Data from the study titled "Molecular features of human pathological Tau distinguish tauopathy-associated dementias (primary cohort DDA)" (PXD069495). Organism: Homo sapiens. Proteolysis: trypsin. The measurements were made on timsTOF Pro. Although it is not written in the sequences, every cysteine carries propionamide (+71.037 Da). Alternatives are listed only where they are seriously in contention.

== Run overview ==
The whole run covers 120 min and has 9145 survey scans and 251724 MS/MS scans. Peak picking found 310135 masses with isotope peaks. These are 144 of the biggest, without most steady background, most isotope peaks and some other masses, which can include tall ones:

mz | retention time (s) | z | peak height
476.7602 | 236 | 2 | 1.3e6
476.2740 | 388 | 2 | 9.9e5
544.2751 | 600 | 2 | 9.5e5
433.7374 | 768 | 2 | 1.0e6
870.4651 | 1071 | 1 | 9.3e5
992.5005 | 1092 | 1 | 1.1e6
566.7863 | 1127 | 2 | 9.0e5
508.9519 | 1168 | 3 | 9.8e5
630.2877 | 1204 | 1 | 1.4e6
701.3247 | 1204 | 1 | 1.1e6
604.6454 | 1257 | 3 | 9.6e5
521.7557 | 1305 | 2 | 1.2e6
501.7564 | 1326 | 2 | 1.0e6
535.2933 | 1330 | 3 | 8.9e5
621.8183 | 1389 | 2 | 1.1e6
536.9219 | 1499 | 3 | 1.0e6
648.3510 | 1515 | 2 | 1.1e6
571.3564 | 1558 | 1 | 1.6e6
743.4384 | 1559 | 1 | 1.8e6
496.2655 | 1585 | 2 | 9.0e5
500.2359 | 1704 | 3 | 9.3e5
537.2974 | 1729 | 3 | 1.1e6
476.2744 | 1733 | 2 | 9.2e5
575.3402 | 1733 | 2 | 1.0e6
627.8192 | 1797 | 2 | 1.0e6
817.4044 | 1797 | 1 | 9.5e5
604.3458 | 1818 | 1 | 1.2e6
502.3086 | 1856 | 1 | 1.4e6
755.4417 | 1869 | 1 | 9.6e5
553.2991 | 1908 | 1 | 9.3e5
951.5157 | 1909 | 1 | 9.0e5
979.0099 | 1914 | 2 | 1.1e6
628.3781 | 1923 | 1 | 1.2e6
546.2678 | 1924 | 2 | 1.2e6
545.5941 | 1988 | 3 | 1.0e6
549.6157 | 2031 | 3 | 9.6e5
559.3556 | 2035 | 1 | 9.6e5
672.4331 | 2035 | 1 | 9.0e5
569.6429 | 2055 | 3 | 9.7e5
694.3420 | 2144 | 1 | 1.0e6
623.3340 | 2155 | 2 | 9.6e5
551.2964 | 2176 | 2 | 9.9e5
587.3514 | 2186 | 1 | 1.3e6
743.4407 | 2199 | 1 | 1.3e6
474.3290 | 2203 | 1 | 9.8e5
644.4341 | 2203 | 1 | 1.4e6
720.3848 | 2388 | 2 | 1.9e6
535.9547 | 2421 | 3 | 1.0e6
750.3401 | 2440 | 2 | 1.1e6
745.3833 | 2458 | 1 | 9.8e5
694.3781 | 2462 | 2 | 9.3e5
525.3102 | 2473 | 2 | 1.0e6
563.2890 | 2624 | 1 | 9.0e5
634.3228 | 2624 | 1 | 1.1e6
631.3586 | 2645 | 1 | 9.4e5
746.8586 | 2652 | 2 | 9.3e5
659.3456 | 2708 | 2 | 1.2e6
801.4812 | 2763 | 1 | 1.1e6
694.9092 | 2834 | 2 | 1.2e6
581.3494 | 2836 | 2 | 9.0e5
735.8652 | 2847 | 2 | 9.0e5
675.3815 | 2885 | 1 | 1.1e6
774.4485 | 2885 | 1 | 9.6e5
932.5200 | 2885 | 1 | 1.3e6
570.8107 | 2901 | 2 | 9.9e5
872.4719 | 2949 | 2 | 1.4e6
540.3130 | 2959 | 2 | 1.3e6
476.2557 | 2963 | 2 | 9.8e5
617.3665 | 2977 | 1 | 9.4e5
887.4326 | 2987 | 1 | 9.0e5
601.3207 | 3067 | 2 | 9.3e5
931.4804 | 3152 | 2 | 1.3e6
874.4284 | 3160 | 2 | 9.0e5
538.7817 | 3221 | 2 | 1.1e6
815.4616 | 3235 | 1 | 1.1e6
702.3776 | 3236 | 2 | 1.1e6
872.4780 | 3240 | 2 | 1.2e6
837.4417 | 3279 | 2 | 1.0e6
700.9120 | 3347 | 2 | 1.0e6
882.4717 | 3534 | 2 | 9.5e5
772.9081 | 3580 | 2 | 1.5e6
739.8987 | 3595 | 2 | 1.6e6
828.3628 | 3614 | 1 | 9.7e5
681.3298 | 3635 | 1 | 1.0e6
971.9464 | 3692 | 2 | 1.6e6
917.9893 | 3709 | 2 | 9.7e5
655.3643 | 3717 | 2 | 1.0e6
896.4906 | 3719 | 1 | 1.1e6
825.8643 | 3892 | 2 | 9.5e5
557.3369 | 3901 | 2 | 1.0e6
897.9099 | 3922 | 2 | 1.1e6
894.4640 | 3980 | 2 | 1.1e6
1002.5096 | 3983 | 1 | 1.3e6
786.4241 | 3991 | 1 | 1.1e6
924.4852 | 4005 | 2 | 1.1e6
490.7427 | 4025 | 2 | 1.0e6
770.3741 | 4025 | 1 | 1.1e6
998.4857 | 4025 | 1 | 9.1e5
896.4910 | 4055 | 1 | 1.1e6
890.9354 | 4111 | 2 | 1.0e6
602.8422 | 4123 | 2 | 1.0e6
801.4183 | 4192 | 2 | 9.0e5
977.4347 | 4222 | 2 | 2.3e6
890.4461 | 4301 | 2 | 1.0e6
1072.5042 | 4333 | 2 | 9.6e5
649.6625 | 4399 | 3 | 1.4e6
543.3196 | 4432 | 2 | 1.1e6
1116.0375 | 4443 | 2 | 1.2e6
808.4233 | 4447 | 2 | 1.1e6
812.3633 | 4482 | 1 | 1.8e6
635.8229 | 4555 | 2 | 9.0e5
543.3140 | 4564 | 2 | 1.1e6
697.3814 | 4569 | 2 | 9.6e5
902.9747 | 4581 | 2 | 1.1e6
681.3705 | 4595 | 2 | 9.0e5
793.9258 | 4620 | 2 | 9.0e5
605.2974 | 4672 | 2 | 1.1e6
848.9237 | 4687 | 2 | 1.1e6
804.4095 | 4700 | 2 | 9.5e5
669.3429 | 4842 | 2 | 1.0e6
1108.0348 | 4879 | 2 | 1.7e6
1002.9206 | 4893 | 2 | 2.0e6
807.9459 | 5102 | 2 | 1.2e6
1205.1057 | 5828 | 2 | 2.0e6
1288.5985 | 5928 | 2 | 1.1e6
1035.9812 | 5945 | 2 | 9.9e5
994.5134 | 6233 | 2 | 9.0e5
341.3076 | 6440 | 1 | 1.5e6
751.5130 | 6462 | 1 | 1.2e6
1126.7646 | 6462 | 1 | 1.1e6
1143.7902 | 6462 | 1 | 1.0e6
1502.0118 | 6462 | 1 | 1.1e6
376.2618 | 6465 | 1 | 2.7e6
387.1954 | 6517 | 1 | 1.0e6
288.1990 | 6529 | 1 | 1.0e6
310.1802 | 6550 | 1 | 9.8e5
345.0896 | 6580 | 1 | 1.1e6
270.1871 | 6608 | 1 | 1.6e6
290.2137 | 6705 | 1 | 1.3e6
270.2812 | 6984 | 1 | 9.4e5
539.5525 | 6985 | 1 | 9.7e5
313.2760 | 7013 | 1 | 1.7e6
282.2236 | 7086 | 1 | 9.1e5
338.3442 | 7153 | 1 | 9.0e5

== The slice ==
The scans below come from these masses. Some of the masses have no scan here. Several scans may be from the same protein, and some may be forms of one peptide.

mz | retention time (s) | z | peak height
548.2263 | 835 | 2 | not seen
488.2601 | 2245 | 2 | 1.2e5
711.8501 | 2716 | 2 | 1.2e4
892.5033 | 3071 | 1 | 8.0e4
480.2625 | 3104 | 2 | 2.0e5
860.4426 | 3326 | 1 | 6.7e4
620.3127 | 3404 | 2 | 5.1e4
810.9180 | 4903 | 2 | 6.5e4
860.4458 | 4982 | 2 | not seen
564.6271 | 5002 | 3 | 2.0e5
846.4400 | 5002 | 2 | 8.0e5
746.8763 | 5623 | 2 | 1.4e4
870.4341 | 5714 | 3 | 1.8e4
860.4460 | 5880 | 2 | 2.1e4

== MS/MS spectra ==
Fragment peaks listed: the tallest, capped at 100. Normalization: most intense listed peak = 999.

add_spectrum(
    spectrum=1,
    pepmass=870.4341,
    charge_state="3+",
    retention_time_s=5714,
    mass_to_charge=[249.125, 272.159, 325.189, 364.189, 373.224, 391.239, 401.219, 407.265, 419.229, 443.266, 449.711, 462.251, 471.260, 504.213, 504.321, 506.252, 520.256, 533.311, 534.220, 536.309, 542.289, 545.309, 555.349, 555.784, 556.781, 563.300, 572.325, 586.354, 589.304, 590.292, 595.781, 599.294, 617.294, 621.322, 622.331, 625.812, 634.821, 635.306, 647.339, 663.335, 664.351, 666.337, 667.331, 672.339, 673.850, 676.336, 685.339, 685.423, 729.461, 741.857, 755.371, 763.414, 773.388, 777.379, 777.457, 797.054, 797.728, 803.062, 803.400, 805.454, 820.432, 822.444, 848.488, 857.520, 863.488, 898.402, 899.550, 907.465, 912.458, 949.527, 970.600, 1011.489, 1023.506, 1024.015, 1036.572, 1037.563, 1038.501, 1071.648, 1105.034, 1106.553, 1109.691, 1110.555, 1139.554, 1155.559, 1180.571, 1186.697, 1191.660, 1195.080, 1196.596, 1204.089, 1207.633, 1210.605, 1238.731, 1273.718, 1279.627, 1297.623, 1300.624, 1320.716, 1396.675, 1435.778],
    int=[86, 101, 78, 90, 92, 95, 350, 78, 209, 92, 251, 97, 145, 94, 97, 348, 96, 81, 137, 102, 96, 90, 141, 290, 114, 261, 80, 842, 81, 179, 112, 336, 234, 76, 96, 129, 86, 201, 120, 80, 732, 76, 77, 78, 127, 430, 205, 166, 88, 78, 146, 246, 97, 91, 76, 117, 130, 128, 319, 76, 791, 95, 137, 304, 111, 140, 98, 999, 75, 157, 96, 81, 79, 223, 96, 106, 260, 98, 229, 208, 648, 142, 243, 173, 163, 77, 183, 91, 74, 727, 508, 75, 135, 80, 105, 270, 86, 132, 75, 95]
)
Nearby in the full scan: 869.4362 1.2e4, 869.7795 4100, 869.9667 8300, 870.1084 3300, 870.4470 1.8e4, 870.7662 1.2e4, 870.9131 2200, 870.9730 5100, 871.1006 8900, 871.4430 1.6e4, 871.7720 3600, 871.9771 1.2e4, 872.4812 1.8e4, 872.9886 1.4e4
Fragment annotation:
- y3, 462.251
- y4, 563.300
- y5, 664.351
- y6, 763.414
- y7, 820.432
- y8, 907.465
- y9, 1038.501
- y10, 1139.554
- y11, 1210.605
- y12, 1297.623
- y13, 1396.675
- y19++, 1023.506
- y20++, 1105.034
- y21++, 1155.559
- y22++, 1204.089
- y22+++, 803.062
- y7-NH3, 803.400
- y12-H2O, 1279.627
- y22-H2O++, 1195.080
- b15-H2O++, 777.379
- a3, 272.159
- int. PTYGD, 534.220
First choice: TTPTYGDLNHLVSATMSGVTTCLR
How sure: 99%
From: Tubulin beta-4A chain (TUBB4A, P04350) (or a close relative)

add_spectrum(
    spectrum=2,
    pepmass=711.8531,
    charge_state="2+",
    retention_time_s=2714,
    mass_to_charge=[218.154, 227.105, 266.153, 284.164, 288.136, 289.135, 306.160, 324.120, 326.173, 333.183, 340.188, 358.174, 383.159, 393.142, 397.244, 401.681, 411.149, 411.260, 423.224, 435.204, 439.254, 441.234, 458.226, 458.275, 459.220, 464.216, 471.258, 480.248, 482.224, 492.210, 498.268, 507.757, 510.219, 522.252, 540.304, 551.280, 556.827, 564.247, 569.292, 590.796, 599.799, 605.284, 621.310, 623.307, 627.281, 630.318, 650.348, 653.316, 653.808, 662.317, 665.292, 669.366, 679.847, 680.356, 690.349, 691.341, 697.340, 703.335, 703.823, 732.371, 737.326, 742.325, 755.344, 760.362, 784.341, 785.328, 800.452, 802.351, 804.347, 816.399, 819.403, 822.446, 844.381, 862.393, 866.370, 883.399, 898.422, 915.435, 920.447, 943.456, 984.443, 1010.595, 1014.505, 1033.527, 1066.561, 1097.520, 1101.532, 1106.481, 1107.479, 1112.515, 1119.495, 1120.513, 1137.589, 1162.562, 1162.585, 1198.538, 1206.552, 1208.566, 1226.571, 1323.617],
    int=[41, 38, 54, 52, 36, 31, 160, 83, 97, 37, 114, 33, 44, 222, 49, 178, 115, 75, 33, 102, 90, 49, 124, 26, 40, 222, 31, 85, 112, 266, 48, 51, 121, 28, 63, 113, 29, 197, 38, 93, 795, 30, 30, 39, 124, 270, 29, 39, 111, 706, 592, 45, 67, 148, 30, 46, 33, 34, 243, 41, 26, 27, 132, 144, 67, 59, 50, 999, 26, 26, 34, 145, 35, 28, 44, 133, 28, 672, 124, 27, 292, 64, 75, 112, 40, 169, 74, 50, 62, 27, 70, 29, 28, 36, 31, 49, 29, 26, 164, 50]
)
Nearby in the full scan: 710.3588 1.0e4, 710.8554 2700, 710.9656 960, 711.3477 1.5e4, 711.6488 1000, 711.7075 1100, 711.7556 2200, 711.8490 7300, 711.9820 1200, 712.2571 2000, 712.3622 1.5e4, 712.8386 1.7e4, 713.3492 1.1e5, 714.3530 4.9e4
Fragment annotation:
- y2, 218.154
- y3, 333.183
- y4, 480.248
- y5, 627.281
- y6, 755.344
- y7, 883.399
- y8, 984.443
- y9, 1097.520
- y10, 1226.571
- y11, 1323.617
- y11++, 662.317
- b3, 326.173
- b4, 439.254
- b5, 540.304
- b8, 943.456
- y6-CH4SO, 691.341
- y6-H2O, 737.326
- y7-CH4SO, 819.403
- y7-NH3, 866.370
- y8-CH4SO, 920.447
- y9-CH4SO, 1033.527
- y10-H2O, 1208.566
- y10-NH3++, 605.284
- y11-CH4SO++, 630.318
- y11-H2O++, 653.316
- y11-NH3++, 653.808
- b6-H2O, 650.348
- a4, 411.260
- p-CH4SO++, 679.847
- p-NH3++, 703.335
- int. PEL, 340.188
- int. TQQ, 358.174
- int. PELT, 441.234
- int. LTQQ, 471.258
- int. PELTQ, 569.292
First choice: VPELTQQM(+15.99)FDAK
How sure: 99%
From: Tubulin beta-4A chain (TUBB4A, P04350) (or a close relative)

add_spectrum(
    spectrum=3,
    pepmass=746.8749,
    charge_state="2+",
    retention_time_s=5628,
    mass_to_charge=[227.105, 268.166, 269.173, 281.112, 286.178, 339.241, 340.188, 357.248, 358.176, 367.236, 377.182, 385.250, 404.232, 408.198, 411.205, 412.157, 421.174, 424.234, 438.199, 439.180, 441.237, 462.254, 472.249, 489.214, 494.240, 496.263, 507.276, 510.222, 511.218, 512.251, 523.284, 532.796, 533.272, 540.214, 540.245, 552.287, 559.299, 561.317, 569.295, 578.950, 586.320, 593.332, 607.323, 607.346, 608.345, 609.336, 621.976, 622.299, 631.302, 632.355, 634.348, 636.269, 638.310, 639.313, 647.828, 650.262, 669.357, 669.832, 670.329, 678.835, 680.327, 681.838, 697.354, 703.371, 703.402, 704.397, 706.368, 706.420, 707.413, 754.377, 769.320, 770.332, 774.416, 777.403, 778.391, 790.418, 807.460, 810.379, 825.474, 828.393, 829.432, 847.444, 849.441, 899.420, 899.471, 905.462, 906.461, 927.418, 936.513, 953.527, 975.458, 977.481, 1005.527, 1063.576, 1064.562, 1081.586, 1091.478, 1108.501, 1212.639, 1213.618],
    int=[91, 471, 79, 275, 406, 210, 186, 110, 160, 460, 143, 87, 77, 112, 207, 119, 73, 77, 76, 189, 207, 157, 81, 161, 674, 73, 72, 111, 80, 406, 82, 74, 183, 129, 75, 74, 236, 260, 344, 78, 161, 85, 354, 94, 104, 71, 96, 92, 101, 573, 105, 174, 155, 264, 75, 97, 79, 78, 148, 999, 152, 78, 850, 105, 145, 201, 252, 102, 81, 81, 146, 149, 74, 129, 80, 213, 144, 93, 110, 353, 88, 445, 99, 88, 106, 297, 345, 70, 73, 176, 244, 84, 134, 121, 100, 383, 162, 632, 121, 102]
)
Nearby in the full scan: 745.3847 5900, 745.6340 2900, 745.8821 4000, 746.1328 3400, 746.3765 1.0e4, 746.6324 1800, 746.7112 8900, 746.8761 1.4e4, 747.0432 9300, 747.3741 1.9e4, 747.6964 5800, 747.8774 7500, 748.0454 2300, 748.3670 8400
Fragment annotation:
- y2, 281.112
- y3, 412.157
- y4, 540.214
- y6, 769.320
- y9, 1108.501
- b3, 286.178
- b4, 385.250
- b8, 825.474
- b9, 953.527
- b10, 1081.586
- b11, 1212.639
- y5-H2O, 650.262
- y9-NH3, 1091.478
- b3-H2O, 268.166
- b4-H2O, 367.236
- b6-H2O, 593.332
- b7-H2O, 706.420
- b8-H2O, 807.460
- b9-NH3, 936.513
- b10-H2O, 1063.576
- b10-NH3, 1064.562
- a4, 357.248
- int. PEL, 340.188
- int. TQQ, 358.176
- int. PELT, 441.237
- int. TQQM, 489.214
- int. PELTQ, 569.295
- int. PELTQQ, 697.354
First choice: ALTVPELTQQMFD
How sure: 99%
From: Tubulin beta-4A chain (TUBB4A, P04350) (or a close relative)

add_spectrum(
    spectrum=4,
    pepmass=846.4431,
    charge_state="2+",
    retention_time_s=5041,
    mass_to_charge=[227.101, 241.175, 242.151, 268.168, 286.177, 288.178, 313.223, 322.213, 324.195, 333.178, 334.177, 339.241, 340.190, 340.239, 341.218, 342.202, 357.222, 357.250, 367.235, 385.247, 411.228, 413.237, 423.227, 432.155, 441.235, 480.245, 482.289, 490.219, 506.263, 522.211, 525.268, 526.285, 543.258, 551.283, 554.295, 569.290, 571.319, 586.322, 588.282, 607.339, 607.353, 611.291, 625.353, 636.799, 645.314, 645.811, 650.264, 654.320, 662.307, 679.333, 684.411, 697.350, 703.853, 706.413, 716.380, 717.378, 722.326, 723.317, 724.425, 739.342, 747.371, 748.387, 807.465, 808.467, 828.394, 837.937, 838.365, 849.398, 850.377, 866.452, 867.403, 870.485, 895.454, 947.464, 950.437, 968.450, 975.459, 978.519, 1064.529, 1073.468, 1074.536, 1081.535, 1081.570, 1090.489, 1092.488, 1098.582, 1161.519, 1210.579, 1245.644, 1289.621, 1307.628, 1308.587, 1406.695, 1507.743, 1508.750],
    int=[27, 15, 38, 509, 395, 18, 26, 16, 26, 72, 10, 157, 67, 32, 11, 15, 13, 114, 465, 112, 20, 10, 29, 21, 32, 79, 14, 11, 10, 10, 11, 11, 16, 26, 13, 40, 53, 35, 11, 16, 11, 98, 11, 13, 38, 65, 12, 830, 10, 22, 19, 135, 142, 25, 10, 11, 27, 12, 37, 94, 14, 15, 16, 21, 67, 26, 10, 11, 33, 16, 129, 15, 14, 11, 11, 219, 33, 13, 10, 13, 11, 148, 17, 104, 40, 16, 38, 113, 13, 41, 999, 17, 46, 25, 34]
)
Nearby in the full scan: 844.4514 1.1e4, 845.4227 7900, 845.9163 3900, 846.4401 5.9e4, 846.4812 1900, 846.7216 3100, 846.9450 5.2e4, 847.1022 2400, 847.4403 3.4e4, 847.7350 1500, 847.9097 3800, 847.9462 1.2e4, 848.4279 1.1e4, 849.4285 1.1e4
Compared with scan 3, the neutral mass is about 199.14 Da heavier. Recurring here: that scan's b3 and b4. Shifted by that mass: scan 3's y2 to 480.245 (y4 here), y3 to 611.291 (y5 here), y4 to 739.342 (y6 here), y6 to 968.450 (y8 here), y9 to 1307.628 (y11 here).
Fragment annotation:
- y3, 333.178
- y4, 480.245
- y5, 611.291
- y6, 739.342
- y7, 867.403
- y8, 968.450
- y9, 1081.535
- y10, 1210.579
- y11, 1307.628
- y11++, 654.320
- y12, 1406.695
- y12++, 703.853
- y13, 1507.743
- b3, 286.177
- b4, 385.247
- b7, 724.425
- y6-NH3, 722.326
- y7-H2O, 849.398
- y7-NH3, 850.377
- y8-H2O, 950.437
- y11-H2O, 1289.621
- y11-H2O++, 645.314
- y11-NH3++, 645.811
- b3-H2O, 268.168
- b4-H2O, 367.235
- b7-H2O, 706.413
- b8-H2O, 807.465
- a4, 357.250
- int. PE, 227.101
- int. PELT, 441.235
- int. PELTQ, 569.290
- int. PELTQQ, 697.350
- y13 M+1, 1508.750
First choice: ALTVPELTQQMFDAK
How sure: 99%
From: Tubulin beta-4A chain (TUBB4A, P04350) (or a close relative)

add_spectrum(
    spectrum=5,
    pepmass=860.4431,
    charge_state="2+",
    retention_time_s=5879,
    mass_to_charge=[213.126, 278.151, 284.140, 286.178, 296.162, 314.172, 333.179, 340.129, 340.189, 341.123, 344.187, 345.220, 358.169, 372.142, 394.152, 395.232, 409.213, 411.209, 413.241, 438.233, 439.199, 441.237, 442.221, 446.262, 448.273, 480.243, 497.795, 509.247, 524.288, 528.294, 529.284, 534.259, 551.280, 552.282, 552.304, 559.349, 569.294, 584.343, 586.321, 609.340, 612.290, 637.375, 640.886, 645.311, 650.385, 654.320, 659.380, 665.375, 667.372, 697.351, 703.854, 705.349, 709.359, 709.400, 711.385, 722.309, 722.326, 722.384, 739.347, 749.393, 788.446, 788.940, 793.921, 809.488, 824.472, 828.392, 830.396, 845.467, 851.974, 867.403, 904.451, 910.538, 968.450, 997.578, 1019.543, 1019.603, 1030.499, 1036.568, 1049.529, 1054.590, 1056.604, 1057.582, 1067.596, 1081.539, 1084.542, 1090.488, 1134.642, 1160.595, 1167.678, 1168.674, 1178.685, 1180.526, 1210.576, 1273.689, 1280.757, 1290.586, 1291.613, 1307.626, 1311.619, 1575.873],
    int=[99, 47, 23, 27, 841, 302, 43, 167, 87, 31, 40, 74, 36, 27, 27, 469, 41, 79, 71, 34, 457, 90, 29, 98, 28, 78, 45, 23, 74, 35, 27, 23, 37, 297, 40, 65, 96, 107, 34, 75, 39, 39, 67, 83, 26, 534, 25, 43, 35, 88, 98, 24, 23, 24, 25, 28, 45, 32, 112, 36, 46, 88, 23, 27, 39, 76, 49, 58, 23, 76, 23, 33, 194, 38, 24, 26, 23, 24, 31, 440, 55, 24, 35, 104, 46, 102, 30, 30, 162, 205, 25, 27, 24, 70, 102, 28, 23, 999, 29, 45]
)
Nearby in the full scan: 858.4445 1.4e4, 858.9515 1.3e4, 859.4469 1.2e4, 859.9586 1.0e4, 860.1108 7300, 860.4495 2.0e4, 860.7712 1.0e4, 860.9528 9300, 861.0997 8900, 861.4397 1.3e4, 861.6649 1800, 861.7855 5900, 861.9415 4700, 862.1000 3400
Against scan 4, the neutral mass is about 28.00 Da heavier. Shared peaks include scan 4's y6, y7, y8, y9, y10, y11, y11++ and y12++. Shifted by that mass: that scan's b3 to 314.172, b4 to 413.241.
Fragment annotation:
- y3, 333.179
- y4, 480.243
- y6, 739.347
- y7, 867.403
- y8, 968.450
- y9, 1081.539
- y10, 1210.576
- y11, 1307.626
- y11++, 654.320
- y12++, 703.854
- b2, 213.126
- b3, 314.172
- b4, 413.241
- y6-NH3, 722.326
- y11-H2O++, 645.311
- b3-H2O, 296.162
- b4-H2O, 395.232
- a3, 286.178
- int. PEL, 340.189
- int. PELT, 441.237
- int. PELTQ, 569.294
- int. PELTQQ, 697.351
First choice: (+27.99)-ALTVPELTQQMFDAK
How sure: 90%
From: Tubulin beta-4A chain (TUBB4A, P04350) (or a close relative)

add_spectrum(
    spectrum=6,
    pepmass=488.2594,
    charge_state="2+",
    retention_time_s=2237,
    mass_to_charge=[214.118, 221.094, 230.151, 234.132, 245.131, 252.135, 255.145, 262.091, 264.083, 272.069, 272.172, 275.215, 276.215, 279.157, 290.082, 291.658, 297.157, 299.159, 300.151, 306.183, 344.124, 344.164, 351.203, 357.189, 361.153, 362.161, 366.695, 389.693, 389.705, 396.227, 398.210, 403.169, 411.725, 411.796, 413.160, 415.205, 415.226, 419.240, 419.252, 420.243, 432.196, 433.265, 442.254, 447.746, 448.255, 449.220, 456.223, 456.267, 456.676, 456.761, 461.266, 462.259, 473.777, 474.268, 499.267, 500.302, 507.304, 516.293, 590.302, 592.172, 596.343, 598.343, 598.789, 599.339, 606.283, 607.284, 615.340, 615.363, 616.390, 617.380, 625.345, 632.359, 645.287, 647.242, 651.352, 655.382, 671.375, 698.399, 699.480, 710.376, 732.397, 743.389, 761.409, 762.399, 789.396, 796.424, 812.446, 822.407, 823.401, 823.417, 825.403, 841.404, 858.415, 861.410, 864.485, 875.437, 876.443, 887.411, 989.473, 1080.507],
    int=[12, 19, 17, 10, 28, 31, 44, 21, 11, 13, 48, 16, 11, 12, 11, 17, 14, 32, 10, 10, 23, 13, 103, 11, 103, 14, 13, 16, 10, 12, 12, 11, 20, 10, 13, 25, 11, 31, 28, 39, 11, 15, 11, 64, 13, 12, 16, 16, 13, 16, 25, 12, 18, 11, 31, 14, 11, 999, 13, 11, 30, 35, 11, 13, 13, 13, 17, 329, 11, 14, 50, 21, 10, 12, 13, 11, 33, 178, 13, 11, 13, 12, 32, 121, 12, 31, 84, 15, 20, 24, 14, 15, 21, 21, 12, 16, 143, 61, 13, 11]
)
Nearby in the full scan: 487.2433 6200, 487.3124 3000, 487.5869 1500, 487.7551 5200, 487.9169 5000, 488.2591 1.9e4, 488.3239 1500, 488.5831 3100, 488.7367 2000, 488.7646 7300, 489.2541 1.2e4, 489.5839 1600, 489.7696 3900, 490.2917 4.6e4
Fragment annotation:
- y2, 272.172
- y3, 419.240
- y4, 516.293
- y5, 615.363
- y6, 762.399
- y7, 876.443
- b2, 214.118
- b3, 361.153
- y2-NH3, 255.145
- y4-NH3, 499.267
- y5-NH3, 598.343
- y6-CH4SO, 698.399
- y7-CH4SO, 812.446
- b3-CH4SO, 297.157
- b3-NH3, 344.124
- b4-CH4SO, 396.227
- int. PF, 245.131
- int. M(+15.99)VP, 344.164
First choice: VNM(+15.99)VPFPR
How sure: 99%
From: Tubulin beta-4A chain (TUBB4A, P04350) (or a close relative)

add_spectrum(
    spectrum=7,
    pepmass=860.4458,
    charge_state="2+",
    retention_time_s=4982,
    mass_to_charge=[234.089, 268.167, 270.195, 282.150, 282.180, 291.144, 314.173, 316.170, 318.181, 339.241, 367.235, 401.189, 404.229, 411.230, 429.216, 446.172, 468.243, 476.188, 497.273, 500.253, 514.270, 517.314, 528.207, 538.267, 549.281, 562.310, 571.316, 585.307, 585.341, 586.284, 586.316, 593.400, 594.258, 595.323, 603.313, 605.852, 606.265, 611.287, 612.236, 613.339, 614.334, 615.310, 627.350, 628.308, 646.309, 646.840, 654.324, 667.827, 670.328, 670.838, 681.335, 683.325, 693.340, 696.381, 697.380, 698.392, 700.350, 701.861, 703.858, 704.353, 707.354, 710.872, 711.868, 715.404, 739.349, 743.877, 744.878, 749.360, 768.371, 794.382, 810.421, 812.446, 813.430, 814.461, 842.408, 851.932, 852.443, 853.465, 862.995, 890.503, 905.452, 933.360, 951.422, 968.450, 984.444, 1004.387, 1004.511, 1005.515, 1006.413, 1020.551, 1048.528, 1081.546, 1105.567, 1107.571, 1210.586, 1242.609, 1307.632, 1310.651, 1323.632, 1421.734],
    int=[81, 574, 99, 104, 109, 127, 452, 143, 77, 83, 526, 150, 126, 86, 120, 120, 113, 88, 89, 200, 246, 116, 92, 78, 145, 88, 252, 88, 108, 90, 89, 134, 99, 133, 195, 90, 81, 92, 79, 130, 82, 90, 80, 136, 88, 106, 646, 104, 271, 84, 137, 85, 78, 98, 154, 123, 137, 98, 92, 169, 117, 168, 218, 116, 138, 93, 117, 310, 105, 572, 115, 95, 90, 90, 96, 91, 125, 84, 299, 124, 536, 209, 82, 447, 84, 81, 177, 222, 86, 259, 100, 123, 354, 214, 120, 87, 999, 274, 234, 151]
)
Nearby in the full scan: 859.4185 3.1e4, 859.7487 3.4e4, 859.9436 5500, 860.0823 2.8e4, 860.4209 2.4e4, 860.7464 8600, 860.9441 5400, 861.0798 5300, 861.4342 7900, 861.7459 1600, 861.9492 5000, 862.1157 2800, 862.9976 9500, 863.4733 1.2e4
Same precursor as scan 5, but 15 min earlier. The peaks in common include that scan's b3, y6, y8, y9, y10, y11, y11++ and y12++.
Fragment annotation:
- y5, 611.287
- y6, 739.349
- y8, 968.450
- y9, 1081.546
- y10, 1210.586
- y11, 1307.632
- y11++, 654.324
- y12++, 703.858
- b3, 314.173
- b8, 853.465
- y5-NH3, 594.258
- y8-NH3, 951.422
- p-NH3++, 851.932
First choice: (+27.99)-ALTVPELTQQMFDAK
How sure: 85%
From: Tubulin beta-4A chain (TUBB4A, P04350) (or a close relative)

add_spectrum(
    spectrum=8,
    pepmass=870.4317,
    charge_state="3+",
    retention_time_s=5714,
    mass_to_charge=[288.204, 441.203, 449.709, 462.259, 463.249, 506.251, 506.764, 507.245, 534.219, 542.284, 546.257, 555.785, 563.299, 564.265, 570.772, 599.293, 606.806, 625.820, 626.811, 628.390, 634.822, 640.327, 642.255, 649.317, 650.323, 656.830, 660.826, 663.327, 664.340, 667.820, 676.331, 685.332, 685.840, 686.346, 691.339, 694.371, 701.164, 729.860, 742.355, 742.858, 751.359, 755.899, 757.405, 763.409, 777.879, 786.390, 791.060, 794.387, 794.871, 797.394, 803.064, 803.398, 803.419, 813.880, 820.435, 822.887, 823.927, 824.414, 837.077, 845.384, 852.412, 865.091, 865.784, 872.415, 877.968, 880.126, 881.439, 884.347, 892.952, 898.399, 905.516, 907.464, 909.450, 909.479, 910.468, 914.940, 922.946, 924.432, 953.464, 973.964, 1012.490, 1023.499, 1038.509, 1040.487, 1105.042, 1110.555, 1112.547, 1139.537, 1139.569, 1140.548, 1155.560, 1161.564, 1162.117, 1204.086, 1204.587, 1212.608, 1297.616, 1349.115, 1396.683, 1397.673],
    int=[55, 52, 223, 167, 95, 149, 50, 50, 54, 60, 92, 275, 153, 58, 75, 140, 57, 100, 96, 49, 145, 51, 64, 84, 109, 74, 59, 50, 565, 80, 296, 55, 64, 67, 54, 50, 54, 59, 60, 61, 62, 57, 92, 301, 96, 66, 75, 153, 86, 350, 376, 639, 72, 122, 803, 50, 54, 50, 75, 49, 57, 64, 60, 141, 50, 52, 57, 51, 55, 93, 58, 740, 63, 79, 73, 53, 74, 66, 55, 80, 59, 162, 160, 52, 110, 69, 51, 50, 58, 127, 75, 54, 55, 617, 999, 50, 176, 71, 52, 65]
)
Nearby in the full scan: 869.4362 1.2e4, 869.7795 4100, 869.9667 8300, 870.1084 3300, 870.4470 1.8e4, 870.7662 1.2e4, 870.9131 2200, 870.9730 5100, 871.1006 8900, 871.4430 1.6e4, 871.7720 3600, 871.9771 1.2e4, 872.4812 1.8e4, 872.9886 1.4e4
Same precursor as scan 1 and at about the same time. Shared peaks include scan 1's y10, y12, y13, y19++, y20++, y21++, y22++ and y22+++.
Fragment annotation:
- y2, 288.204
- y4, 563.299
- y5, 664.340
- y6, 763.409
- y7, 820.435
- y8, 907.464
- y9, 1038.509
- y10, 1139.569
- y12, 1297.616
- y12++, 649.317
- y13, 1396.683
- y15++, 823.927
- y19++, 1023.499
- y20++, 1105.042
- y21++, 1155.560
- y22++, 1204.086
- y22+++, 803.064
- b5, 564.265
- b12++, 656.830
- b15++, 786.390
- b22++, 1161.564
- y7-NH3, 803.398
- y16-NH3++, 872.415
- b5-H2O, 546.257
- b13-H2O++, 691.339
- b15-NH3++, 777.879
- b18-H2O++, 914.940
- int. PTYGD, 534.219
- y22++ M+1, 1204.587
First choice: TTPTYGDLNHLVSATMSGVTTCLR
How sure: 99%
From: Tubulin beta-4A chain (TUBB4A, P04350) (or a close relative)

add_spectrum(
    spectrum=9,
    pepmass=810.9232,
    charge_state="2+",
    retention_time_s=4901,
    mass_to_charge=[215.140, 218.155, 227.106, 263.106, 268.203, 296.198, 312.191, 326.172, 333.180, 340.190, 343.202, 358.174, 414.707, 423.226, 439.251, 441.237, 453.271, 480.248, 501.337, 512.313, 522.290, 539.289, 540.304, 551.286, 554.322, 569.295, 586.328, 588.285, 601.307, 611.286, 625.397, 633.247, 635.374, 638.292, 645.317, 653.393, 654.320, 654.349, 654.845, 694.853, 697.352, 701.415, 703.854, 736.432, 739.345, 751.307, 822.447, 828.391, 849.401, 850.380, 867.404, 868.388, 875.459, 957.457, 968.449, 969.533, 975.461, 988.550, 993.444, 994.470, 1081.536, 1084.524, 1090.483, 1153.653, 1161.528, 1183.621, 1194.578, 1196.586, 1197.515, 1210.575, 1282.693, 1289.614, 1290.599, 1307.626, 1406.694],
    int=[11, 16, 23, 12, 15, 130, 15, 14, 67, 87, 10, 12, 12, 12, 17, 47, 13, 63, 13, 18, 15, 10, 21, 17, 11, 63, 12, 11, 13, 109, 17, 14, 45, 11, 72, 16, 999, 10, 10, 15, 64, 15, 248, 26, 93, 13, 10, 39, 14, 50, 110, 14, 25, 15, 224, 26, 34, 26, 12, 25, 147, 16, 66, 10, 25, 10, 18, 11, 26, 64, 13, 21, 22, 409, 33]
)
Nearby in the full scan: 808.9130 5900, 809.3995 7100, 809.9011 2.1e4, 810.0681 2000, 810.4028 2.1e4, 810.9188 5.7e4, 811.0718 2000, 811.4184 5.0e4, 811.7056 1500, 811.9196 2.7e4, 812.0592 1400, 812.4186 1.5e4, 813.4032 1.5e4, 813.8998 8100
Relative to scan 4, this peptide measures about 71.04 Da lighter. The peaks in common include that scan's y7, y8, y9, y10, y11, y11++, y12 and y12++. Moved by the same mass: scan 4's b3 to 215.140 (b2 here), b7 to 653.393 (b6 here).
Fragment annotation:
- y3, 333.180
- y4, 480.248
- y5, 611.286
- y6, 739.345
- y7, 867.404
- y8, 968.449
- y9, 1081.536
- y10, 1210.575
- y11, 1307.626
- y11++, 654.320
- y12, 1406.694
- y12++, 703.854
- b2, 215.140
- b5, 540.304
- b6, 653.393
- y7-H2O, 849.401
- y7-NH3, 850.380
- y11-H2O, 1289.614
- y11-NH3, 1290.599
- y11-H2O++, 645.317
- y12-H2O++, 694.853
- b3-H2O, 296.198
- b5-H2O, 522.290
- b6-H2O, 635.374
- b7-H2O, 736.432
- a6, 625.397
- int. VPE, 326.172
- int. PEL, 340.190
- int. TQQ, 358.174
- int. PELT, 441.237
- int. PELTQ, 569.295
- int. PELTQQ, 697.352
First choice: LTVPELTQQMFDAK
How sure: 99%
From: Tubulin beta-4A chain (TUBB4A, P04350) (or a close relative)

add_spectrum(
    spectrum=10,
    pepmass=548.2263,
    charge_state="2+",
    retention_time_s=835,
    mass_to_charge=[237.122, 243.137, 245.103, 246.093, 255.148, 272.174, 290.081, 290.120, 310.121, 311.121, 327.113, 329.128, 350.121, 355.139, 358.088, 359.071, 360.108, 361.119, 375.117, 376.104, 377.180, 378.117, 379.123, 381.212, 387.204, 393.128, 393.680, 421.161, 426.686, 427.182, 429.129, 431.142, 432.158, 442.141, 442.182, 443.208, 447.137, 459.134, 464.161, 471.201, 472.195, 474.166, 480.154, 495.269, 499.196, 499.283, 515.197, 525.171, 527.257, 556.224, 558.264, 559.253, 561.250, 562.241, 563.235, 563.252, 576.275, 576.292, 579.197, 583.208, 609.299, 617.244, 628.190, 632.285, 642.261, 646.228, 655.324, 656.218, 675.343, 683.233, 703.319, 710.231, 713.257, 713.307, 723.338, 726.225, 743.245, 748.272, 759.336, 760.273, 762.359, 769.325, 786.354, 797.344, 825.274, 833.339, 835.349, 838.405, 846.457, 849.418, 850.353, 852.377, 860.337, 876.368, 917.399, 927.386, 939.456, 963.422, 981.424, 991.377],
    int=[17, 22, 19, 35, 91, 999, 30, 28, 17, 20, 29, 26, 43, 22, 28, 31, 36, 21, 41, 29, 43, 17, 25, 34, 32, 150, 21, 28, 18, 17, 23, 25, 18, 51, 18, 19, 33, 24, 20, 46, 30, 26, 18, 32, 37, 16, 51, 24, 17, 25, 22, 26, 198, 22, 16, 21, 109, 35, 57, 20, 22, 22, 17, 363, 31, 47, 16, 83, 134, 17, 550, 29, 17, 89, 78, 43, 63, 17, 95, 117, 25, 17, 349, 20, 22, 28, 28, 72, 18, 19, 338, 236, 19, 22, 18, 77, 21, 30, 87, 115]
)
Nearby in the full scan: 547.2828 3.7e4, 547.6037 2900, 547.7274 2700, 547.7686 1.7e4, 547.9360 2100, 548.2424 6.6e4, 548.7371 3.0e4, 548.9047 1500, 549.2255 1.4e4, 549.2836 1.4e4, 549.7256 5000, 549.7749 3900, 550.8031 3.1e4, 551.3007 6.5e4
Fragment annotation:
- y2, 272.174
- y3, 387.204
- y4, 561.250
- y5, 632.285
- y6, 703.319
- y7, 850.353
- b2, 246.093
- b3, 393.128
- b4, 464.161
- y2-NH3, 255.148
- y7-NH3, 833.339
- y8-CH4SO, 917.399
- b3-CH4SO, 329.128
- b3-H2O, 375.117
- b3-NH3, 376.104
- b4-NH3, 447.137
- b5-CH4SO, 471.201
- int. CD, 290.081
- int. M(+15.99)AA, 290.120
- int. MM(+15.99)A, 350.121
- int. ACD, 361.119
- int. MM(+15.99)AA, 421.161
- int. AACD, 432.158
First choice: NMM(+15.99)AACDPR
How sure: 99%
From: Tubulin beta-4A chain (TUBB4A, P04350) (or a close relative)

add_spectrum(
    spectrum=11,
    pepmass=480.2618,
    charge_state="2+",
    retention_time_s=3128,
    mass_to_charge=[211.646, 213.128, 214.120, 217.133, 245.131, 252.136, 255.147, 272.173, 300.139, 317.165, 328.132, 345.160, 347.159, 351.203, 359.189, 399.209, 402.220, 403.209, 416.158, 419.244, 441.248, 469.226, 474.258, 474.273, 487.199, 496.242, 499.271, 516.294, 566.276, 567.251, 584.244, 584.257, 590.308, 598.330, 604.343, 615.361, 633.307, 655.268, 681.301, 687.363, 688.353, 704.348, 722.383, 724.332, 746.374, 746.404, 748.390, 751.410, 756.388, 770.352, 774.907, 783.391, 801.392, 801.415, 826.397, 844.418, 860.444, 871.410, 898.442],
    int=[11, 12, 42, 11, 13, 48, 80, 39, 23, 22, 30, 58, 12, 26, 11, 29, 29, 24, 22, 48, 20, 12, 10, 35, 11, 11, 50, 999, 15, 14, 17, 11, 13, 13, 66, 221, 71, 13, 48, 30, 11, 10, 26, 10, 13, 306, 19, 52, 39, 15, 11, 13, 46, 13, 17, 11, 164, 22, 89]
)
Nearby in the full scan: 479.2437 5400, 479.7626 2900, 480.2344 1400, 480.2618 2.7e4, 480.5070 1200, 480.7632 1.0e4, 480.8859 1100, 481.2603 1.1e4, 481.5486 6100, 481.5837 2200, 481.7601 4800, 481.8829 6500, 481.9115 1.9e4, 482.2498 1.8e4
Compared with scan 6, this peptide measures about 16.00 Da lighter. The peaks in common include that scan's b2, y2, y3, y4 and y5. Shifted by that mass: scan 6's b3 to 345.160, y6 to 746.404, y7 to 860.444.
Fragment annotation:
- y2, 272.173
- y3, 419.244
- y4, 516.294
- y5, 615.361
- y6, 746.404
- y7, 860.444
- b2, 214.120
- b3, 345.160
- b6, 688.353
- y2-NH3, 255.147
- y3-NH3, 402.220
- y4-NH3, 499.271
- y5-NH3, 598.330
- b3-NH3, 328.132
- a3, 317.165
- int. PF-CO, 217.133
- int. PF, 245.131
- int. VPFP, 441.248
First choice: VNMVPFPR
How sure: 99%
From: Tubulin beta-4A chain (TUBB4A, P04350) (or a close relative)

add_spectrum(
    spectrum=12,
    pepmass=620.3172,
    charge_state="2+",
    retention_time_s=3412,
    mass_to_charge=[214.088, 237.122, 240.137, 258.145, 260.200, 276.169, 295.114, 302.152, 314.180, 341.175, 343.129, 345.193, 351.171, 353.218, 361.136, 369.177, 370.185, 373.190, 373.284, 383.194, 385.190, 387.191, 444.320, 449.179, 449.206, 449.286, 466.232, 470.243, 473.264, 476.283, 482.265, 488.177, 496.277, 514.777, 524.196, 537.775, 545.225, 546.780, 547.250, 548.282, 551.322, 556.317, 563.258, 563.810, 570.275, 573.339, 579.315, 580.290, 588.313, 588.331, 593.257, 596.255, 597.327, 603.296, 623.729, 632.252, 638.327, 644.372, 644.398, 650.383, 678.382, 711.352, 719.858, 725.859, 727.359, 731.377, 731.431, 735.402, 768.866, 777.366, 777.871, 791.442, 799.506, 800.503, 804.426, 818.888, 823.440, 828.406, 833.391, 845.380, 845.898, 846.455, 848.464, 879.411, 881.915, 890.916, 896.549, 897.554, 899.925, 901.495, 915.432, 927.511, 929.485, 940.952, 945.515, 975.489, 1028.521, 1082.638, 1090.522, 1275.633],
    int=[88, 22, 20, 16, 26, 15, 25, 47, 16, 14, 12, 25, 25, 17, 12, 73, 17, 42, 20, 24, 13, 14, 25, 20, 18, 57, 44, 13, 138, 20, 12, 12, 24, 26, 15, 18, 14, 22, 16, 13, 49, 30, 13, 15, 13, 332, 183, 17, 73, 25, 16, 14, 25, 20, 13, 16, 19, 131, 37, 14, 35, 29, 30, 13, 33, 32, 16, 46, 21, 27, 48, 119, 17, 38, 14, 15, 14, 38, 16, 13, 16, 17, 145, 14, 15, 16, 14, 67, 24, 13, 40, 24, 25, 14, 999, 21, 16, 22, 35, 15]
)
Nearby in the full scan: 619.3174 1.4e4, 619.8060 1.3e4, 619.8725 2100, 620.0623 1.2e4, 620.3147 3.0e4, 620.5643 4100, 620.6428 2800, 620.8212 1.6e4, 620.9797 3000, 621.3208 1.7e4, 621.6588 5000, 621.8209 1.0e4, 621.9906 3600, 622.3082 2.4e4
Fragment annotation:
- y4, 476.283
- y5, 573.339
- y6, 644.372
- y7, 791.442
- y8, 848.464
- y9, 945.515
- y9++, 473.264
- y10++, 546.780
- b2, 295.114
- b5, 596.255
- y6-NH3++, 314.180
- y9-H2O, 927.511
- y10-CH4SO++, 514.777
- y10-H2O++, 537.775
- b4-CH4SO, 385.190
- b6-CH4SO, 603.296
- p-CH4SO++, 588.313
- int. PGF, 302.152
- int. PGFA, 373.190
- int. PGFAP, 470.243
First choice: FM(+15.99)PGFAPLTSR
How sure: 99%
From: Tubulin beta-4A chain (TUBB4A, P04350) (or a close relative)

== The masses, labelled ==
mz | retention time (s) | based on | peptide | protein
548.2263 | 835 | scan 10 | NMM(+15.99)AACDPR | TUBB4A (or a close relative)
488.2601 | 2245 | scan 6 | VNM(+15.99)VPFPR | TUBB4A (or a close relative)
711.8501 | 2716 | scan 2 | VPELTQQM(+15.99)FDAK | TUBB4A (or a close relative)
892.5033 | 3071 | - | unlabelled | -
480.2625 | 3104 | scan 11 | VNMVPFPR | TUBB4A (or a close relative)
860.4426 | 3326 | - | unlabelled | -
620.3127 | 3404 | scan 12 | FM(+15.99)PGFAPLTSR | TUBB4A (or a close relative)
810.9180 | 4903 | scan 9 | LTVPELTQQMFDAK | TUBB4A (or a close relative)
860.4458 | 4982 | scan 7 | (+27.99)-ALTVPELTQQMFDAK | TUBB4A (or a close relative)
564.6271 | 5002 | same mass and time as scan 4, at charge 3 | ALTVPELTQQMFDAK | TUBB4A (or a close relative)
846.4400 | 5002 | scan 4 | ALTVPELTQQMFDAK | TUBB4A (or a close relative)
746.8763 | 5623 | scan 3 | ALTVPELTQQMFD | TUBB4A (or a close relative)
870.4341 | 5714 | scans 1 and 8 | TTPTYGDLNHLVSATMSGVTTCLR | TUBB4A (or a close relative)
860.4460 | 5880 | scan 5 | (+27.99)-ALTVPELTQQMFDAK | TUBB4A (or a close relative)

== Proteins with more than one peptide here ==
- Scans 1, 2, 3, 4, 5, 6, 7, 8, 9, 10, 11 and 12: 8 peptides of Tubulin beta-4A chain (TUBB4A, P04350). These scans cover residues 218-241, 255-262, 266-276 and 283-306 of its 444 residues. Each could also come from a close relative.